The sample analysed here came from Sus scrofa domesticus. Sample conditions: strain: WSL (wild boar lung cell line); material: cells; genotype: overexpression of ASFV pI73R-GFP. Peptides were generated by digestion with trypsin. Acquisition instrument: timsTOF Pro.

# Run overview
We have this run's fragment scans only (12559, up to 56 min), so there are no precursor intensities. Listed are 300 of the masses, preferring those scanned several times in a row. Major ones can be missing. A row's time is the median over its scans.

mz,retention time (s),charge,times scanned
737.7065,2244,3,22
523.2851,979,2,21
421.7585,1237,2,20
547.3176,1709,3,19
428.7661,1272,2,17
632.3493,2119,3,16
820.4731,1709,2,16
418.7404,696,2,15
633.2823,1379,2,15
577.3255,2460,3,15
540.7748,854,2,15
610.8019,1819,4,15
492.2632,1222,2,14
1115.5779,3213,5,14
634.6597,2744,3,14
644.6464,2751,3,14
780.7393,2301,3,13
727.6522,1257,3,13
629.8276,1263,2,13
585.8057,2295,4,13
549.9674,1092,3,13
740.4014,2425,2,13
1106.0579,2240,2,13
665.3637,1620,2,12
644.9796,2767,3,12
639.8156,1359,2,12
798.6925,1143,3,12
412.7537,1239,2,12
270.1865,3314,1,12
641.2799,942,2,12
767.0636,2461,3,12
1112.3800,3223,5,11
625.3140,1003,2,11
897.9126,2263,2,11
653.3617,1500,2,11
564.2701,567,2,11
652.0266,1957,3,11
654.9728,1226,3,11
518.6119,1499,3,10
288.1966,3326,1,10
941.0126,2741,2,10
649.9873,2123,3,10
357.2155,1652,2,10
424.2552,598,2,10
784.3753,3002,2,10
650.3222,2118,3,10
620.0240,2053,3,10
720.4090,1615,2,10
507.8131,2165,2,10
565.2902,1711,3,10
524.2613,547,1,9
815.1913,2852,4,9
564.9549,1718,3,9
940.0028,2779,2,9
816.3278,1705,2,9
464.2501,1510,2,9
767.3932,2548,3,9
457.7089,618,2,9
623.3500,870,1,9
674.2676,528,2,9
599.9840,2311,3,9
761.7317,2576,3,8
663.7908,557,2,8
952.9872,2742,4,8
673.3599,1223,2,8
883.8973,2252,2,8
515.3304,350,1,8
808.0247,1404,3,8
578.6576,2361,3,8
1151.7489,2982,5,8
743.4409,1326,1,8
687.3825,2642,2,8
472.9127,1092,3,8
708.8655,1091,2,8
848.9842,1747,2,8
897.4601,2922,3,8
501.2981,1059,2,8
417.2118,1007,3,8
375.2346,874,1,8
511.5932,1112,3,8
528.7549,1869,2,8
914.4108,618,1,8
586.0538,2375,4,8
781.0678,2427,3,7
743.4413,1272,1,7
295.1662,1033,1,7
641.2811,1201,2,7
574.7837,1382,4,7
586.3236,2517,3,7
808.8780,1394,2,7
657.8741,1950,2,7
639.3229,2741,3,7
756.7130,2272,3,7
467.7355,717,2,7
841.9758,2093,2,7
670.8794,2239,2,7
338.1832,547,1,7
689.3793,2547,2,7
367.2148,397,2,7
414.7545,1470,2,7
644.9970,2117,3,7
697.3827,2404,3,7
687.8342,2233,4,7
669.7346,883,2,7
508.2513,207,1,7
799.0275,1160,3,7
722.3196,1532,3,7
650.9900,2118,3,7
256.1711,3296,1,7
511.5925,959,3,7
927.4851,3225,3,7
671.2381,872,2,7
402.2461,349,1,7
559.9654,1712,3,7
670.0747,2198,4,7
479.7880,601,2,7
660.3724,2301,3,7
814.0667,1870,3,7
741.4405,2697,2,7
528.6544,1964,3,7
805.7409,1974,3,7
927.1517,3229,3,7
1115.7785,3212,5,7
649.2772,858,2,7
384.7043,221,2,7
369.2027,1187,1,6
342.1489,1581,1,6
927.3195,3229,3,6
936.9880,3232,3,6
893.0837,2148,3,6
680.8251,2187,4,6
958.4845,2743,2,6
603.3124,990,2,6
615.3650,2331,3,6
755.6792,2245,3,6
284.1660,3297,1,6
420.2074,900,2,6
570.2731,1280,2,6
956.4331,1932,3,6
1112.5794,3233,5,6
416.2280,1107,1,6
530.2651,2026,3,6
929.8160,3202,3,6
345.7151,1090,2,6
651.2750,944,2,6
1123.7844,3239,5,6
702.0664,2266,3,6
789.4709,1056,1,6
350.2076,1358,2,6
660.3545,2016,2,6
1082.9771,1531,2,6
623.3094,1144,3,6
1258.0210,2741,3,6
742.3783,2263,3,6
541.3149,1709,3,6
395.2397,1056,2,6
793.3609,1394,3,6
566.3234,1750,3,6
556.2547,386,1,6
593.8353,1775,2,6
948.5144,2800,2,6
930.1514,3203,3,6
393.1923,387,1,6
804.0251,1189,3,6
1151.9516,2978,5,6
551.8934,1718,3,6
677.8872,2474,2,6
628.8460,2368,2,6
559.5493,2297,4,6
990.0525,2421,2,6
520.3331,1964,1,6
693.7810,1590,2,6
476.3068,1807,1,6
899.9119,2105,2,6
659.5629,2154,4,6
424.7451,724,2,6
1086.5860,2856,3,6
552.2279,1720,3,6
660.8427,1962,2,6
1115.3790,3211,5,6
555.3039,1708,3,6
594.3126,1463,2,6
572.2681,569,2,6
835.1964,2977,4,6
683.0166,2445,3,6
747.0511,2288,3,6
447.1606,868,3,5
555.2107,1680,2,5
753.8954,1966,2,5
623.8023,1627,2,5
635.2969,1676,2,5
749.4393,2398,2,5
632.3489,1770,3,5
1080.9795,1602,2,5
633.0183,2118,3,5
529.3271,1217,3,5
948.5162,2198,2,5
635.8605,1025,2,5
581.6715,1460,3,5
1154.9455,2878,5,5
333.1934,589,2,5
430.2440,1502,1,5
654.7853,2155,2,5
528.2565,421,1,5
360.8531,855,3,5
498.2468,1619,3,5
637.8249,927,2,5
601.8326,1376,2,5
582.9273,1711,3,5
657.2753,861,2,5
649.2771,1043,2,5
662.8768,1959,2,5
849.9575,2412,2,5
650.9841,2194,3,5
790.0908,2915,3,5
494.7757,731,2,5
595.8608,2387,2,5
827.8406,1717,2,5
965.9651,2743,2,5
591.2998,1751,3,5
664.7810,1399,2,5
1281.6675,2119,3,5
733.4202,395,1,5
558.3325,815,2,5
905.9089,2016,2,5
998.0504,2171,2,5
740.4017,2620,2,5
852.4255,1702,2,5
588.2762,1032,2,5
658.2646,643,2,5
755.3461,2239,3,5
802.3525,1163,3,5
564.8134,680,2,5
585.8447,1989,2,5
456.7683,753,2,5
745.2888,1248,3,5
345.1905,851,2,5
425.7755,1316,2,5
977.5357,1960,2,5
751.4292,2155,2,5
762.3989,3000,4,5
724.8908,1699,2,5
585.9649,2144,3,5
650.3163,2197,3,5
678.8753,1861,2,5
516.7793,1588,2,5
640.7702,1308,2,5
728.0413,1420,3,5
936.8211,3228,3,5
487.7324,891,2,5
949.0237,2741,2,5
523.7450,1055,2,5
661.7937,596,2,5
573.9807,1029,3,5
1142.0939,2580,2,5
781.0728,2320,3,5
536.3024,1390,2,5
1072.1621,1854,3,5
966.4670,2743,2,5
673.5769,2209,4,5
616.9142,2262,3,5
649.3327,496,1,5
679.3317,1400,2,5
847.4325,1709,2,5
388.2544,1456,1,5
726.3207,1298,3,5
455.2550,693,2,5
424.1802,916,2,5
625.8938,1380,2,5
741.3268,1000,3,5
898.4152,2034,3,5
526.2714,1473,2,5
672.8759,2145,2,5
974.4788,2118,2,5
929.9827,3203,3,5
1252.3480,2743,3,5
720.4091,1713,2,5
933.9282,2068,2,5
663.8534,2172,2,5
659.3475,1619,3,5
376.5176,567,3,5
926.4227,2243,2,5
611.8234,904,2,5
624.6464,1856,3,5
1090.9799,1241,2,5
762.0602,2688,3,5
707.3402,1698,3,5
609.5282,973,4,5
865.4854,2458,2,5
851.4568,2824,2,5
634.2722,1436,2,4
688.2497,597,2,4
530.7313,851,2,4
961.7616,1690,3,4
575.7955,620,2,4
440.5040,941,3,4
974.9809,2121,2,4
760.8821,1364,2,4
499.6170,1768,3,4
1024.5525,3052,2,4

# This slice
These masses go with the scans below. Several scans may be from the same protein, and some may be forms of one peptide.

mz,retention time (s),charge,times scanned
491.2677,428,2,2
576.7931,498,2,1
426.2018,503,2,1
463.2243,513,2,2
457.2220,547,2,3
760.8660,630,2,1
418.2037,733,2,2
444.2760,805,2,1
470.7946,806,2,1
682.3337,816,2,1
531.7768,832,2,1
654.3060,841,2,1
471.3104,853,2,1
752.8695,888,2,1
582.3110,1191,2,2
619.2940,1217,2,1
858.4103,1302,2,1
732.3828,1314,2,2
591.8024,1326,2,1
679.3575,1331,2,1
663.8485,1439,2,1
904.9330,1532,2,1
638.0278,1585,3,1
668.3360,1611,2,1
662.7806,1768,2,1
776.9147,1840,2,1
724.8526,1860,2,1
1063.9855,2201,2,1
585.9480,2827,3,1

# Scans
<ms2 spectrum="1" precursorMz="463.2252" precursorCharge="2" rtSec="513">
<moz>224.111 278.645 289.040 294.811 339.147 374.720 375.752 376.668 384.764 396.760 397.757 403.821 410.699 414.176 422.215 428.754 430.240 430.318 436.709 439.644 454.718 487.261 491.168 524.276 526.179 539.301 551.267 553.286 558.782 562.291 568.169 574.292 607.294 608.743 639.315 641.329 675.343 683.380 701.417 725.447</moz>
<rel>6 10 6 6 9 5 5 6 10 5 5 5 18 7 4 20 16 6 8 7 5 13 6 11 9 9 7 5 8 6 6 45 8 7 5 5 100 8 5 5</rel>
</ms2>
Labelled peaks: y6-H2O²⁺ 278.645, y8-H2O²⁺ 410.699, y4 430.240, prec-NH3²⁺ 454.718, y5 487.261, y6 574.292, y7 675.343
Match: SYTSGPGTR
Confidence in the match: 0.98
Runners-up: nothing close

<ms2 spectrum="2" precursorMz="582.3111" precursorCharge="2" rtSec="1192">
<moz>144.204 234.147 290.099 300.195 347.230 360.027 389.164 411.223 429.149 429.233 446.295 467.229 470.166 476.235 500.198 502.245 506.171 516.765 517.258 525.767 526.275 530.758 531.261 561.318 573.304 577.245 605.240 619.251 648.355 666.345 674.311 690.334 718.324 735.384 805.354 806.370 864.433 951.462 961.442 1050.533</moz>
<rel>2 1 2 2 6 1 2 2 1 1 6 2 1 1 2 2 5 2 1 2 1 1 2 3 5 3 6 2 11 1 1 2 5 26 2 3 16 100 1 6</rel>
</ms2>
Labelled peaks: y2 234.147, int SSD 290.099, b3 300.195, y3 347.230, int SSDV 389.164, b4-H2O 411.223, b4 429.233, y4 446.295, y9-H2O²⁺ 467.229, y9²⁺ 476.235, y10-H2O²⁺ 516.765, y10-NH3²⁺ 517.258, y10²⁺ 525.767, y5 561.318, prec-H2O²⁺ 573.304, y6 648.355, a7 690.334, b7 718.324, y7 735.384, y8 864.433, y9 951.462, y10 1050.533
Match: LVSESSDVLSK
Confidence in the match: 0.99
Runners-up: nothing close

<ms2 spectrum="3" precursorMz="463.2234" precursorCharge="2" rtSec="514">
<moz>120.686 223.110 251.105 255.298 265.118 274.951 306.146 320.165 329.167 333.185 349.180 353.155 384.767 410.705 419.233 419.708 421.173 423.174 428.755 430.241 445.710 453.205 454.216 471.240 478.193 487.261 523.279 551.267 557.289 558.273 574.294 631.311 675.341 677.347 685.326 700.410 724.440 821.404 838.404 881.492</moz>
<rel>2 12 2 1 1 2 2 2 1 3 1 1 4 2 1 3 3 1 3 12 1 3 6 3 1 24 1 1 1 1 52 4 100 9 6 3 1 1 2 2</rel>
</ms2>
The same precursor as scan 1 and at about the same time. Shared peaks include scan 1's y4, y5, y6 and y7.
Labelled peaks: a2 223.110, b2 251.105, int YT 265.118, y7-H2O²⁺ 329.167, y3 333.185, y8²⁺ 419.708, b4-H2O 421.173, y4 430.241, prec-H2O²⁺ 454.216, b5-H2O 478.193, y5 487.261, y6 574.294, y7 675.341, y8 838.404
Match: SYTSGPGTR
Confidence in the match: 0.99
Runners-up: nothing close

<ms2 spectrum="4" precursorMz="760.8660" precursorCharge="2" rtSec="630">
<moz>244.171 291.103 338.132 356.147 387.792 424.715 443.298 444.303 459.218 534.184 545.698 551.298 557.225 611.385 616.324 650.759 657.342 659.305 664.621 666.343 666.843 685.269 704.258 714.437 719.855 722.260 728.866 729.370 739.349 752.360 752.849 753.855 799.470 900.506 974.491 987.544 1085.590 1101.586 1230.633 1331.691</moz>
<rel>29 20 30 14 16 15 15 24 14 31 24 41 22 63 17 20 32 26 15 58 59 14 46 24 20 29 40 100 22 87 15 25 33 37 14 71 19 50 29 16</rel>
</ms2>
Labelled peaks: b2 291.103, b3-CH4SO 356.147, y4 443.298, b4 534.184, y11²⁺ 551.298, y6 611.385, y13-H2O²⁺ 657.342, y13²⁺ 666.343, y13²⁺ M+1 666.843, b6-H2O 704.258, b6 722.260, prec-CH4SO²⁺ 728.866, prec-NH3²⁺ 752.360, y8 799.470, y9 900.506, y10 987.544, y11 1101.586, y12 1230.633, y13 1331.691
Match: [Acetyl]-M[Oxidation]TENSTSTPAAKPK
Confidence in the match: 0.99
Runners-up: nothing close

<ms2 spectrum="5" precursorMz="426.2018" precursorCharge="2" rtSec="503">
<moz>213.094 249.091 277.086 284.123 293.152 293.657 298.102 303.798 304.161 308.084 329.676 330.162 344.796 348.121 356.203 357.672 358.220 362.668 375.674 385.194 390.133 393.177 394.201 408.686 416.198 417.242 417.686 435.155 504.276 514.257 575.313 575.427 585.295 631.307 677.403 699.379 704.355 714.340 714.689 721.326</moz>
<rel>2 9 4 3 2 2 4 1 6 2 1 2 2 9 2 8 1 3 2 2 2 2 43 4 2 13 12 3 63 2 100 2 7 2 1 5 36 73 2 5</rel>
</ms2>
Labelled peaks: a2 249.091, b2 277.086, b3-CH4SO 284.123, y2 304.161, b3 348.121, prec-CH4SO²⁺ 394.201, y3 417.242, prec-NH3²⁺ 417.686, b4 435.155, y4 504.276, y5 575.313, y6 704.355
Match: M[Oxidation]EASIER
Confidence in the match: 0.99
Runners-up: nothing close

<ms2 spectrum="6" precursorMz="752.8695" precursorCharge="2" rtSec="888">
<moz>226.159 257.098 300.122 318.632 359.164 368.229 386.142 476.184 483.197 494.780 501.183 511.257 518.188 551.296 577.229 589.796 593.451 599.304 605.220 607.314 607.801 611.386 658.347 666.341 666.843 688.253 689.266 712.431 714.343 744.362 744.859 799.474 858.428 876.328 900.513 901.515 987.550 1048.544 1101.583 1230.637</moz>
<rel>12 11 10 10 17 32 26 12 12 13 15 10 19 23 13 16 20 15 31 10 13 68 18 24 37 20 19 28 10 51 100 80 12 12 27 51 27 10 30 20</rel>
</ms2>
Relative to scan 4, this peptide measures about 15.99 Da lighter. Recurring here: that scan's y6, y8, y9, y10, y11, y11²⁺, y12 and y13²⁺. Moved by the same mass: scan 4's b4 to 518.188.
Labelled peaks: b2-H2O 257.098, int PAAK 368.229, b3-H2O 386.142, b4 518.188, y11²⁺ 551.296, a5 577.229, b5 605.220, y12-NH3²⁺ 607.314, y6 611.386, y13²⁺ 666.341, y13²⁺ M+1 666.843, b6-H2O 688.253, y7 712.431, prec-NH3²⁺ 744.362, y8 799.474, b8-H2O 876.328, y9 900.513, y10 987.550, y11 1101.583, y12 1230.637
Match: [Acetyl]-MTENSTSTPAAKPK
Confidence in the match: 0.99
Runners-up: nothing close

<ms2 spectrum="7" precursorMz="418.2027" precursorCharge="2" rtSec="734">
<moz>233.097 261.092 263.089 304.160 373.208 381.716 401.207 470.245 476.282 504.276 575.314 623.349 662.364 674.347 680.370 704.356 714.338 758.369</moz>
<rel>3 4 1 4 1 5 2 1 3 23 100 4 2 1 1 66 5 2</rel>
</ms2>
Compared with scan 5, this peptide measures about 16.00 Da lighter. Recurring here: that scan's y2, y4, y5 and y6. Shifted by that mass: that scan's b2 to 261.092.
Labelled peaks: a2 233.097, b2 261.092, y2 304.160, y4 504.276, y5 575.314, y6 704.356
Match: MEASIER
Confidence in the match: 0.99
Runners-up: nothing close

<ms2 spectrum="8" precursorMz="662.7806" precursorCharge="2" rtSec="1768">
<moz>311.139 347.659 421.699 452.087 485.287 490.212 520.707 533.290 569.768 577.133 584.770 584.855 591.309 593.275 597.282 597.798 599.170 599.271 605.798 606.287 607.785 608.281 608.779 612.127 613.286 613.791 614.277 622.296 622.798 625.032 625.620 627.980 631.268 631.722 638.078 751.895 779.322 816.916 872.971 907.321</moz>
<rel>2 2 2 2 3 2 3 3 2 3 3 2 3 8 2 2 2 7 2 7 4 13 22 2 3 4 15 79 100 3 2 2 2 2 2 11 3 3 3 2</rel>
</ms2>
Labelled peaks: no assignments
Match: no peptide assigned

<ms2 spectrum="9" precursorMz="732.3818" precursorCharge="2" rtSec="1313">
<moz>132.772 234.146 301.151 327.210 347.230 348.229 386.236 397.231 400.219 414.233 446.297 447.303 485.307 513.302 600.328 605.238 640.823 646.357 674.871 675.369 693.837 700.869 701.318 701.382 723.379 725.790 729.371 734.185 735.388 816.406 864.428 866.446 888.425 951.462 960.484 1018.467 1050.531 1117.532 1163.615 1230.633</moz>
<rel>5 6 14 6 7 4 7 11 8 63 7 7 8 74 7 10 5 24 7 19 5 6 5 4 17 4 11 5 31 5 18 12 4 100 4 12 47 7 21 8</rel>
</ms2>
Compared with scan 2, this peptide measures about 300.14 Da heavier. The peaks in common include that scan's y2, y3, y4, y7, y8, y9 and y10. Moved by the same mass: that scan's b3 to 600.328 (b6 here), b4 to 729.371 (b7 here), b7 to 1018.467 (b10 here).
Labelled peaks: y2 234.146, b3 301.151, y3 347.230, b4 414.233, y4 446.297, a5 485.307, b5 513.302, b6 600.328, y12²⁺ 646.357, y13²⁺ 674.871, a7 701.382, prec-H2O²⁺ 723.379, b7 729.371, y7 735.388, b8 816.406, y8 864.428, y9 951.462, b10 1018.467, y10 1050.531, b11 1117.532, y11 1163.615, b12 1230.633
Match: DGKLVSESSDVLSK
Confidence in the match: 0.99
Runners-up: nothing close

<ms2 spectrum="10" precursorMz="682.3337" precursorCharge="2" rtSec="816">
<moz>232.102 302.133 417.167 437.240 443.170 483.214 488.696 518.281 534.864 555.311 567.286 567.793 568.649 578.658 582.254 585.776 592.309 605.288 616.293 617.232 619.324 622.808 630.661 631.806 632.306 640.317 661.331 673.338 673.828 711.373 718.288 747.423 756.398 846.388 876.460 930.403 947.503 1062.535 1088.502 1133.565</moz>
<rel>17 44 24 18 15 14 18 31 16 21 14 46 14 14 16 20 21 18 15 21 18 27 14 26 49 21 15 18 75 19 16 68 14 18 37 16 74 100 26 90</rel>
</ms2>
Labelled peaks: b3 302.133, b4 417.167, y4 518.281, y10²⁺ 567.286, b6 617.232, y5 619.324, y11-H2O²⁺ 622.808, y11²⁺ 631.806, prec-H2O²⁺ 673.338, prec-NH3²⁺ 673.828, y6 747.423, b8 846.388, y7 876.460, y8 947.503, y9 1062.535, b10 1088.502, y10 1133.565
Match: TEADAEKTLEEK
Confidence in the match: 0.99
Runners-up: nothing close

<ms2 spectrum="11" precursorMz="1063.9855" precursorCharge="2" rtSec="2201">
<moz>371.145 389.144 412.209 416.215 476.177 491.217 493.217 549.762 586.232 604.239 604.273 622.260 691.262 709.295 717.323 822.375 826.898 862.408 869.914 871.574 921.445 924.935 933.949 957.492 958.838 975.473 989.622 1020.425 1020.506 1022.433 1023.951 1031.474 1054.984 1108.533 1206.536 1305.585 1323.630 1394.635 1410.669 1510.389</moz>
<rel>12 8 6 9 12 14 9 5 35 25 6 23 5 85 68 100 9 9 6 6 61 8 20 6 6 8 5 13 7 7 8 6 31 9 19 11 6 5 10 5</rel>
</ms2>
Labelled peaks: b3-H2O 371.145, b3 389.144, int SQIS 416.215, b4 476.177, y4 491.217, b5-H2O 586.232, b5 604.239, y5 622.260, y6 709.295, b6 717.323, y7 822.375, y16²⁺ 869.914, y8 921.445, y17-H2O²⁺ 924.935, y17²⁺ 933.949, b9 1020.425, y9 1020.506, prec-H2O²⁺ 1054.984, b11 1206.536, b12 1305.585, y12 1323.630, y13 1410.669
Match: EMQSQISDTSVVLSMDNSR
Confidence in the match: 0.99
Runners-up: nothing close

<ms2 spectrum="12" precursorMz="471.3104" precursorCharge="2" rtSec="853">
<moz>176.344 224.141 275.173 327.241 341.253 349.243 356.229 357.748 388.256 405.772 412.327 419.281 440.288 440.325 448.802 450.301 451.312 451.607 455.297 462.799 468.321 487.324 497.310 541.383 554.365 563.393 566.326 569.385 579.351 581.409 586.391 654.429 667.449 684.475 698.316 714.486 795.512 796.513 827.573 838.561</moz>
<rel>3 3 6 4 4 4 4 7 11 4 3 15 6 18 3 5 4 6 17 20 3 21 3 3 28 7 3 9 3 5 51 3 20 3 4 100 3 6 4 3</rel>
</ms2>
Labelled peaks: no assignments
Match: no reliable match

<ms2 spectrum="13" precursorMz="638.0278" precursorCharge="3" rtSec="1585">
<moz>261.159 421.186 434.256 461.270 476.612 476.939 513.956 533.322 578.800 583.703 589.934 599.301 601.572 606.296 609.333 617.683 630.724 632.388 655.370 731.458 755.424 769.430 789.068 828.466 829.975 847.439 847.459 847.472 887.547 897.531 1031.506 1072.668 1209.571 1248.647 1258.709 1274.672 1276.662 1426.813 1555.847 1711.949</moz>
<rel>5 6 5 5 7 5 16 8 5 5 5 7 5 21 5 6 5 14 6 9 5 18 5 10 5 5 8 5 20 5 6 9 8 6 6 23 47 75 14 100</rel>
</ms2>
Labelled peaks: y3 434.256, y4 533.322, y5 632.388, y6 731.458, y15-H2O²⁺ 769.430, y17-H2O²⁺ 847.472, y8 887.547, y10 1072.668, y12 1258.709, y14 1426.813, y15 1555.847, y17 1711.949
Match: TVGVEPAADGKGVVVVMKR
Confidence in the match: 0.99
Runners-up: nothing close

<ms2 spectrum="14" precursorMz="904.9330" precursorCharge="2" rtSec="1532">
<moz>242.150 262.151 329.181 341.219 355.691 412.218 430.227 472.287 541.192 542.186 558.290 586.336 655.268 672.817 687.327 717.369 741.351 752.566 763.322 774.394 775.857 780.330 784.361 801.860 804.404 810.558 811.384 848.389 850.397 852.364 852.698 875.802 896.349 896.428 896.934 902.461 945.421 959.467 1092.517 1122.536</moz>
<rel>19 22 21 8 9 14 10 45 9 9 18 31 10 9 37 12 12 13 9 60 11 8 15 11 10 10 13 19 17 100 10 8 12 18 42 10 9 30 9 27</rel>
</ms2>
Labelled peaks: b2 242.150, y2 262.151, b3 329.181, b4-H2O 412.218, b4 430.227, y4 472.287, b5 558.290, y5 586.336, b6 687.327, y6 717.369, y7 774.394, y14-NH3²⁺ 775.857, y14²⁺ 784.361, y15²⁺ 848.389, b7 850.397, prec-NH3²⁺ 896.428, y8 902.461, y9 959.467, b10 1092.517, y10 1122.536
Match: LQSTQEYGQGMNPISR
Confidence in the match: 0.99
Runners-up: nothing close

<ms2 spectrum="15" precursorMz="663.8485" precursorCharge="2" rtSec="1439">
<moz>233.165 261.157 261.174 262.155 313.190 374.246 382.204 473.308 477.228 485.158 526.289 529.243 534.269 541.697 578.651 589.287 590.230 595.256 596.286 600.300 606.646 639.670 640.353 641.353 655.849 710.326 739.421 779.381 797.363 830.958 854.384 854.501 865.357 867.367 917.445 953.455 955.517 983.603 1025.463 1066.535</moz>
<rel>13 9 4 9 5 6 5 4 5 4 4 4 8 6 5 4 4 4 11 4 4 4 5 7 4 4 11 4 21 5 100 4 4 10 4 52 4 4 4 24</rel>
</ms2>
Labelled peaks: a2 233.165, b2 261.157, b3 374.246, b4 473.308, y10²⁺ 477.228, y6 596.286, y7 710.326, y8 797.363, y9 854.384, y10 953.455, y11 1066.535
Match: LFIVGSNSSSSTK
Confidence in the match: 0.99
Runners-up: nothing close

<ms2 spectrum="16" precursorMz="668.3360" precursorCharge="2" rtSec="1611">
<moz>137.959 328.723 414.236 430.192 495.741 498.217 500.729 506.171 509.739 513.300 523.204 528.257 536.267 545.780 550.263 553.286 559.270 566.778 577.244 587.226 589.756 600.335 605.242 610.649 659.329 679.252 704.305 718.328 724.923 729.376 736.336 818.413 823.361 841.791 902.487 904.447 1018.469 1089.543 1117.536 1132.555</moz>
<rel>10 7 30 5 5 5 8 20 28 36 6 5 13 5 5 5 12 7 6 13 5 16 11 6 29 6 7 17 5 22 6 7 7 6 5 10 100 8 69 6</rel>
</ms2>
Relative to scan 9, this peptide measures about 128.09 Da lighter. Recurring here: that scan's b4, b5, b6, b7, b10 and b11. Moved by the same mass: scan 9's y8 to 736.336 (y7 here), y9 to 823.361 (y8 here).
Labelled peaks: b4 414.236, b10-H2O²⁺ 500.729, b10²⁺ 509.739, b5 513.300, b11-H2O²⁺ 550.263, b11²⁺ 559.270, b6 600.335, prec-H2O²⁺ 659.329, y7-H2O 718.328, b7 729.376, y7 736.336, y8 823.361, b10 1018.469, a11 1089.543, b11 1117.536
Match: DGKLVSESSDVLS
Confidence in the match: 0.99
Runners-up: nothing close

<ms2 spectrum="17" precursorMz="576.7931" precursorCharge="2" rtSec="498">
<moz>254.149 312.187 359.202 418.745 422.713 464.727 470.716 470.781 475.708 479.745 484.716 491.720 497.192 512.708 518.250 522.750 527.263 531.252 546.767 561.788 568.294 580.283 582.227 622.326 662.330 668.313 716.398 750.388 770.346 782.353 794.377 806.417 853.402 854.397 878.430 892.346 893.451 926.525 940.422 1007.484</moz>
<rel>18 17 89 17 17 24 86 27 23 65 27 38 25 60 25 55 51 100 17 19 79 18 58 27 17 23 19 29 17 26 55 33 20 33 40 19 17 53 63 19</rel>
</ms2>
Labelled peaks: y3 359.202, y9²⁺ 470.716, y10-H2O²⁺ 518.250, y10²⁺ 527.263, y5 531.252, b6 622.326, b7-NH3 662.330, y6 668.313, y7 782.353, b8 794.377, y8 853.402, y9 940.422
Match: VLSANHGDPSR
Confidence in the match: 0.99
Runners-up: nothing close

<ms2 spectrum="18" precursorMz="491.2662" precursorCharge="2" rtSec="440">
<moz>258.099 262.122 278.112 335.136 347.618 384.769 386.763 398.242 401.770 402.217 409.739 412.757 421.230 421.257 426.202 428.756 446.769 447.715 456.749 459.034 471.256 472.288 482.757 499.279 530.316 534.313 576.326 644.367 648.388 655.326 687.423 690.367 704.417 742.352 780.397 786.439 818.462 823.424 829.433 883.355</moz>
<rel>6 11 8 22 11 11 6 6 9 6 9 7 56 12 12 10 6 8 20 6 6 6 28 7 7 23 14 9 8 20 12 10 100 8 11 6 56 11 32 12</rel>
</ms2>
Labelled peaks: b2 278.112, b3 335.136, int NGLI 398.242, y7²⁺ 409.739, y3 421.230, int GLIH 421.257, prec-NH3²⁺ 482.757, y4 534.313, y6 704.417, y7 818.462
Match: YNGLIHHK
Confidence in the match: 0.98
Runners-up: nothing close

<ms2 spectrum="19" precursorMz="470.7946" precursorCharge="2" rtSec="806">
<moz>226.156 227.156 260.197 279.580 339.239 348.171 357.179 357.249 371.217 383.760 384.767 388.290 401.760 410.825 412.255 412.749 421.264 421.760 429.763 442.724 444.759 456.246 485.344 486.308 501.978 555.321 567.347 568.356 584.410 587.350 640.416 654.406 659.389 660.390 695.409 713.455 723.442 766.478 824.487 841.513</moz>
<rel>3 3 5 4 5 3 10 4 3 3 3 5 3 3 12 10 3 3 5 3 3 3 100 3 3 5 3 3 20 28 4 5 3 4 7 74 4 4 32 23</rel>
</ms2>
Labelled peaks: int PK 226.156, y2 260.197, int PKL 339.239, b3 357.179, y3 388.290, y7-H2O²⁺ 412.255, y7-NH3²⁺ 412.749, y7²⁺ 421.264, b4 456.246, y4 485.344, y5 584.410, y6 713.455, y7-NH3 824.487, y7 841.513
Match: VQEVPKLK
Confidence in the match: 0.99
Runners-up: nothing close

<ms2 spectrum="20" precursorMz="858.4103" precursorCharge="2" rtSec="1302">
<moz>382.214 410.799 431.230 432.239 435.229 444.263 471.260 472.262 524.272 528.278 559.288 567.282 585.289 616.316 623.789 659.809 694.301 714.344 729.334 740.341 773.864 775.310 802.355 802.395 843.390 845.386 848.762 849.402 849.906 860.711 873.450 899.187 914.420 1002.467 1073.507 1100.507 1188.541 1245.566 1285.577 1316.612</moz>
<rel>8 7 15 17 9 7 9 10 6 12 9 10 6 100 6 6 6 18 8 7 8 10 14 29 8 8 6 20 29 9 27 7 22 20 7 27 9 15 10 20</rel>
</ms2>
Labelled peaks: b5-H2O 382.214, y3 431.230, b6 471.260, b7 528.278, y4 559.288, b8-H2O 567.282, b8 585.289, y5 616.316, b9 714.344, y14-NH3²⁺ 729.334, y6 802.395, b10 843.390, prec-H2O²⁺ 849.402, prec-NH3²⁺ 849.906, b11 914.420, y8 1002.467, b12 1100.507, y10 1188.541, y11 1245.566, b14 1285.577, y12 1316.612
Match: LGASAAGGEEAWGQQQR
Confidence in the match: 0.99
Runners-up: nothing close

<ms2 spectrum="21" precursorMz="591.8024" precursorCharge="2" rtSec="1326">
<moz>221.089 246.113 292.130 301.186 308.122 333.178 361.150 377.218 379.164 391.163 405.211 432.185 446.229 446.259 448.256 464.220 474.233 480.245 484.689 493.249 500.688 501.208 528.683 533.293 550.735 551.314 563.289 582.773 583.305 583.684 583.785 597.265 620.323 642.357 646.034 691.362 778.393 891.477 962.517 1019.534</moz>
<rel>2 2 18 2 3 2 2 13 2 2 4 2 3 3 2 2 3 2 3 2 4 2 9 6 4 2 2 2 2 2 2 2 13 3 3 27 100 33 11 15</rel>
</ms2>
Labelled peaks: b2 221.089, b3 292.130, y3 333.178, a4 377.218, b4 405.211, y4 446.259, b5-H2O 474.233, y5 533.293, b6 563.289, y6 620.323, y7 691.362, y8 778.393, y9 891.477, y10 962.517, y11 1019.534
Match: YGAISASSLGEK
Confidence in the match: 0.99
Runners-up: nothing close

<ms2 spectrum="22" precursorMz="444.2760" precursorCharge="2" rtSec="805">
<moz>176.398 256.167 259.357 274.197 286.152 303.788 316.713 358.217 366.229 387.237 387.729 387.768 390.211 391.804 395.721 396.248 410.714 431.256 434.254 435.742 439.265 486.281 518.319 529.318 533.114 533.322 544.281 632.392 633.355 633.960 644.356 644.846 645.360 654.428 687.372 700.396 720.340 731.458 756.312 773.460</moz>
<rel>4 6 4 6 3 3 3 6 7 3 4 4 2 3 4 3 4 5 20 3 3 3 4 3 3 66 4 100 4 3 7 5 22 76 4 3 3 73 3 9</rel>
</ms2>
Relative to scan 13, the neutral mass is about 1024.52 Da lighter. Recurring here: scan 13's y3, y4, y5 and y6.
Labelled peaks: b3 256.167, y6²⁺ 366.229, y3 434.254, y4 533.322, y5 632.392, y6 731.458
Match: GVVVVMKR
Confidence in the match: 0.95
Runners-up: nothing close

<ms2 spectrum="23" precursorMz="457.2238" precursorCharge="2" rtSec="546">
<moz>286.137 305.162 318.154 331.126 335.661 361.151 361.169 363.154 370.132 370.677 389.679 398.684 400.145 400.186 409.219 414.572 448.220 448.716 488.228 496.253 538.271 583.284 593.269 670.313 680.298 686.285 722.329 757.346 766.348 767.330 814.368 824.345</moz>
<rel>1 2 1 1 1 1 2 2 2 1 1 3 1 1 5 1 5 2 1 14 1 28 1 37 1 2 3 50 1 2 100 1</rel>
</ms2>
Labelled peaks: y2-NH3 305.162, y6²⁺ 335.661, y8-H2O²⁺ 398.684, b5-H2O 400.186, y3 409.219, prec-H2O²⁺ 448.220, y4 496.253, y5 583.284, y6 670.313, y7 757.346, y8 814.368
Match: VGSSSSSFR
Confidence in the match: 0.99
Runners-up: nothing close

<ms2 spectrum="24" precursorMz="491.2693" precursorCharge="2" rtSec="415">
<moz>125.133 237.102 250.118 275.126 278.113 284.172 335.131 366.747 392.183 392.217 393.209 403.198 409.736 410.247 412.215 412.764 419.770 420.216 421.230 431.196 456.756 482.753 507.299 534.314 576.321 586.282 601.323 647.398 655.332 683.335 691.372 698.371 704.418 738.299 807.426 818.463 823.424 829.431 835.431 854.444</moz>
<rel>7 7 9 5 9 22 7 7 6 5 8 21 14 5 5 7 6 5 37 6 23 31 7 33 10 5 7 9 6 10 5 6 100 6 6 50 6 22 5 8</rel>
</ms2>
Same precursor as scan 18 and at about the same time. The peaks in common include that scan's b2, b3, y3, y4, y6, y7 and y7²⁺.
Labelled peaks: a2 250.118, int HH 275.126, b2 278.113, y2 284.172, b3 335.131, y7²⁺ 409.736, y3 421.230, b4-NH3 431.196, prec-NH3²⁺ 482.753, y4 534.314, y5 647.398, y6 704.418, y7 818.463
Match: YNGLIHHK
Confidence in the match: 0.99
Runners-up: nothing close

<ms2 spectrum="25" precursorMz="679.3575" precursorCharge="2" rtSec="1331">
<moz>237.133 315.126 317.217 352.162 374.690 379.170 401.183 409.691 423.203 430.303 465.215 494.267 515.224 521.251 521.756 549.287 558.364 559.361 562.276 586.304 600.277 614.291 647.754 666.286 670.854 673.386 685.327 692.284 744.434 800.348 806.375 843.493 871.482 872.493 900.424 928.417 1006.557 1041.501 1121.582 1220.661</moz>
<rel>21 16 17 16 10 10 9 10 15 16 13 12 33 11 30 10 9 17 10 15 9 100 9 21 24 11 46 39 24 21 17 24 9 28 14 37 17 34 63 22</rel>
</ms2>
Labelled peaks: b2 237.133, y3 317.217, b3 352.162, y4 430.303, b4 515.224, b9²⁺ 521.251, y5 558.364, b10-NH3²⁺ 562.276, b5 614.291, prec-NH3²⁺ 670.854, y6 673.386, b6 685.327, y7 744.434, b7 800.348, y8 843.493, a8 900.424, b8 928.417, y9 1006.557, b9 1041.501, y10 1121.582, y11 1220.661
Match: HVDYVADQIVAK
Confidence in the match: 0.99
Runners-up: nothing close

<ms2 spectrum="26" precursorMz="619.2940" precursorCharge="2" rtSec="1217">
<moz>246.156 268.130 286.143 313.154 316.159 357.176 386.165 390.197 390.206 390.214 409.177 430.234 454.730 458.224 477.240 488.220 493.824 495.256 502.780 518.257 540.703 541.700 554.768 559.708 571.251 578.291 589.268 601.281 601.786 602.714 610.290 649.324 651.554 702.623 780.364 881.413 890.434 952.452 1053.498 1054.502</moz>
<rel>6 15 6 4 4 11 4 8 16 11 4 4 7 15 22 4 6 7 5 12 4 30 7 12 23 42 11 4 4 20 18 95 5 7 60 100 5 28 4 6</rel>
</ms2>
Labelled peaks: y2 246.156, b3-H2O 268.130, b3 286.143, y3-NH3 316.159, b4 357.176, y4 390.206, b5 458.224, y5 477.240, b6-H2O 571.251, y6 578.291, b6 589.268, prec-H2O²⁺ 610.290, y7 649.324, y8 780.364, y9 881.413, y10 952.452, y11 1053.498
Match: [Acetyl]-AATATMATSGSAR
Confidence in the match: 0.99
Runners-up: nothing close

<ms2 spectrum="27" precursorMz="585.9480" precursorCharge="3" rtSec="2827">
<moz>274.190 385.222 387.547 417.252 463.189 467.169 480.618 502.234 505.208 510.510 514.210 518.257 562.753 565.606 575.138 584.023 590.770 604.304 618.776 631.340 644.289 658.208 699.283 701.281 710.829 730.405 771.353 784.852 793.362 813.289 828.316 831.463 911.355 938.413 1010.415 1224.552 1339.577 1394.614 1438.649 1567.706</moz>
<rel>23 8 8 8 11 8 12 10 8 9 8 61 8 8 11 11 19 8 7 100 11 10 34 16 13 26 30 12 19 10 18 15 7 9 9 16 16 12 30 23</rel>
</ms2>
Labelled peaks: no assignments
Match: unassigned

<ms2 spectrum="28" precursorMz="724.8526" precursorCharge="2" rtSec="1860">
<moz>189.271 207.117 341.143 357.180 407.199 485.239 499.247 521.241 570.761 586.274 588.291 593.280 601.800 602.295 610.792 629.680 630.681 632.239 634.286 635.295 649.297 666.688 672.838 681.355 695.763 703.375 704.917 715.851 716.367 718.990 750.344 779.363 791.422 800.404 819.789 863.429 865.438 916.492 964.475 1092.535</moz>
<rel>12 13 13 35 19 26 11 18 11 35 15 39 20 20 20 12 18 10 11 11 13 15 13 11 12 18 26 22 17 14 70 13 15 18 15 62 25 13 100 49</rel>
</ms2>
Labelled peaks: b3 357.180, y3 407.199, b4 485.239, y4 521.241, b5 586.274, y10-H2O²⁺ 601.800, y10-NH3²⁺ 602.295, y10²⁺ 610.792, y5 649.297, b6-H2O 681.355, prec-H2O²⁺ 715.851, y6 750.344, b7 800.404, y7 863.429, y8 964.475, y9 1092.535
Match: DIQQTLTQNMEK
Confidence in the match: 0.99
Runners-up: nothing close

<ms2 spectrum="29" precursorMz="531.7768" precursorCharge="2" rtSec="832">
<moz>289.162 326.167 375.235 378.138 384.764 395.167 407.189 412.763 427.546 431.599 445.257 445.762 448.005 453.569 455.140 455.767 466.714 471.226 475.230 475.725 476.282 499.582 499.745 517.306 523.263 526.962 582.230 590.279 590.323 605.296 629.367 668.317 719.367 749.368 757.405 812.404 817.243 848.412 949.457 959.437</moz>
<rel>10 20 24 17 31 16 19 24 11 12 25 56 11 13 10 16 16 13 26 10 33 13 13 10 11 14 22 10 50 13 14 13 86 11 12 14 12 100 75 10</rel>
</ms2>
Labelled peaks: b3-H2O 326.167, y3 375.235, y8-NH3²⁺ 466.714, y8²⁺ 475.230, y4 476.282, prec-NH3²⁺ 523.263, y5 590.323, y6 719.367, y7 848.412, y8 949.457
Match: LTEENTSLR
Confidence in the match: 0.99
Runners-up: nothing close

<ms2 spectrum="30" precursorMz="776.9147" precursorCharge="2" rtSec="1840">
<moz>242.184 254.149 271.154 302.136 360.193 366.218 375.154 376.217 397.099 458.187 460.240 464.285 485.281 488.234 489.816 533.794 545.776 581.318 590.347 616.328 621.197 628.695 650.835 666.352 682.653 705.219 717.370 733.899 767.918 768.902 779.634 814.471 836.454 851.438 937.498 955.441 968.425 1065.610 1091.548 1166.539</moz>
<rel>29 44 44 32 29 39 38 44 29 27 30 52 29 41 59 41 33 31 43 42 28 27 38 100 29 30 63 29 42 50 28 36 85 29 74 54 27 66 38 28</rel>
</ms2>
Labelled peaks: int SDV 302.136, b4 375.154, y9-H2O²⁺ 460.240, y4 464.285, b5 488.234, y11-NH3²⁺ 581.318, b6 616.328, y6 666.352, b7 717.370, prec-H2O²⁺ 767.918, y8 836.454, y9 937.498, y10 1065.610
Match: SASELKTGISDVFAK
Confidence in the match: 0.90
Runners-up: nothing close

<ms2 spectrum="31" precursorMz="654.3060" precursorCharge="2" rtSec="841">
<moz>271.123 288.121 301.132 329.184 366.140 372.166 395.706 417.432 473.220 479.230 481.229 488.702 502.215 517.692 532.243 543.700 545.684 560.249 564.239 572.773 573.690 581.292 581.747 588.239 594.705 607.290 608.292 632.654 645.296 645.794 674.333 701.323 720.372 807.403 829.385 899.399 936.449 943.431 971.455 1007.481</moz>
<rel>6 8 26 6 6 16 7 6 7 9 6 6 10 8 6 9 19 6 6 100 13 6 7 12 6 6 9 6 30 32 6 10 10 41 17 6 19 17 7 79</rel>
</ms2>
Labelled peaks: int AES 288.121, b2 301.132, int SLQ 329.184, b3 372.166, y4 479.230, a5 560.249, y10²⁺ 572.773, b5 588.239, y5 607.290, prec-H2O²⁺ 645.296, prec-NH3²⁺ 645.794, b6 701.323, y6 720.372, y7 807.403, b7 829.385, y8 936.449, b8 943.431, y9 1007.481
Match: YHAESLQNMSK
Confidence in the match: 0.99
Runners-up: nothing close

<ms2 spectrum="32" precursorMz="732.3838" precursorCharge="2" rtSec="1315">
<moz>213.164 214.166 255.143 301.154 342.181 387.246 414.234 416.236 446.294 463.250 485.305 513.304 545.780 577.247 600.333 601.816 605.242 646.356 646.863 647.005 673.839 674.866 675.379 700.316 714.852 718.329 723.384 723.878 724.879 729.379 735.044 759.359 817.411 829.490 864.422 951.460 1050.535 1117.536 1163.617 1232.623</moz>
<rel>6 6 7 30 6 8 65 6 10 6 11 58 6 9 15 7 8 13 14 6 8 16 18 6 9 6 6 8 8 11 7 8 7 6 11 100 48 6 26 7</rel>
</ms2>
The same precursor as scan 9 and at about the same time. Recurring here: scan 9's b11, y4, y8, y9, y10, y11, y12²⁺ and y13²⁺.
Labelled peaks: b3 301.154, b4 414.234, y4 446.294, a5 485.305, b5 513.304, b6 600.333, y12²⁺ 646.356, y12²⁺ M+1 646.863, y13²⁺ 674.866, prec-H2O²⁺ 723.384, prec-NH3²⁺ 723.878, b7 729.379, y8 864.422, y9 951.460, y10 1050.535, b11 1117.536, y11 1163.617
Match: DGKLVSESSDVLSK
Confidence in the match: 0.99
Runners-up: nothing close

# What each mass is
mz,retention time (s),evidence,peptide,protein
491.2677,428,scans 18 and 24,YNGLIHHK,RPL28
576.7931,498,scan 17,VLSANHGDPSR,Protein bicaudal C homolog 1 (A0A480L8V9)
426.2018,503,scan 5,M[Oxidation]EASIER,GNG12
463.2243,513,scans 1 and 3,SYTSGPGTR,"Keratin, type II cytoskeletal 8 (A0A480KAI2) (or a close relative)"
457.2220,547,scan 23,VGSSSSSFR,"Keratin, type II cytoskeletal 8 (A0A480KAI2) (or a close relative)"
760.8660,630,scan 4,[Acetyl]-M[Oxidation]TENSTSTPAAKPK,H1-0
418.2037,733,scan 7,MEASIER,GNG12
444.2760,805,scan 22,GVVVVMKR,RPL28
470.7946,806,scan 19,VQEVPKLK,RPL18
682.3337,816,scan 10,TEADAEKTLEEK,Nucleolin (A0A480E602)
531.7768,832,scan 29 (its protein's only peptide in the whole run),LTEENTSLR,PEG10 (rests on one peptide)
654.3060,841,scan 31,YHAESLQNMSK,HEXIM1
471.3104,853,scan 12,unknown,-
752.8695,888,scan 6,[Acetyl]-MTENSTSTPAAKPK,H1-0
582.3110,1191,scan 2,LVSESSDVLSK,"Keratin, type II cytoskeletal 8 (A0A480KAI2) (or a close relative)"
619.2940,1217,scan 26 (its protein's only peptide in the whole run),[Acetyl]-AATATMATSGSAR,EIF4A3 (rests on one peptide)
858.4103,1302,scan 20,LGASAAGGEEAWGQQQR,HEXIM1
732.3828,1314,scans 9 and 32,DGKLVSESSDVLSK,"Keratin, type II cytoskeletal 8 (A0A480KAI2) (or a close relative)"
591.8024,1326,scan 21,YGAISASSLGEK,Protein bicaudal C homolog 1 (A0A480L8V9)
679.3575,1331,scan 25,HVDYVADQIVAK,TOP2A
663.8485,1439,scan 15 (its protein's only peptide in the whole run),LFIVGSNSSSSTK,GCLM (rests on one peptide)
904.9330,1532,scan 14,LQSTQEYGQGMNPISR,STAU1
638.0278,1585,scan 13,TVGVEPAADGKGVVVVMKR,RPL28
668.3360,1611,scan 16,DGKLVSESSDVLS,"Keratin, type II cytoskeletal 8 (A0A480KAI2) (or a close relative)"
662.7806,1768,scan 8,unknown,-
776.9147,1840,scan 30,SASELKTGISDVFAK,Nucleolin (A0A480E602)
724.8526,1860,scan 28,DIQQTLTQNMEK,Exportin-5 (A0A8D1AZF2)
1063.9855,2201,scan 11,EMQSQISDTSVVLSMDNSR,"Keratin, type II cytoskeletal 8 (A0A480KAI2) (or a close relative)"
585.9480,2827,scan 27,unknown,-

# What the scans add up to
- Scans 1, 2, 3, 9, 11, 16, 23 and 32: 6 peptides of Keratin, type II cytoskeletal 8 (A0A480KAI2). These scans cover residues 59-67, 76-84, 277-295 and 511-524 of its 524 residues.
- Scans 10 and 30: 2 peptides of Nucleolin (A0A480E602). These scans cover residues 332-346 and 451-462 of its 794 residues.
- Scans 13, 18, 22 and 24: 3 peptides of Large ribosomal subunit protein eL28 (RPL28, A0A0B8RVJ2). These scans cover residues 40-66 of its 137 residues.
- Scans 17 and 21: 2 peptides of Protein bicaudal C homolog 1 (A0A480L8V9). These scans cover residues 693-715 of its 1086 residues.
- Scans 20 and 31: 2 peptides of HEXIM P-TEFb complex subunit 1 (HEXIM1, A0A8D0RYW6). These scans cover residues 118-134 and 262-272 of its 348 residues.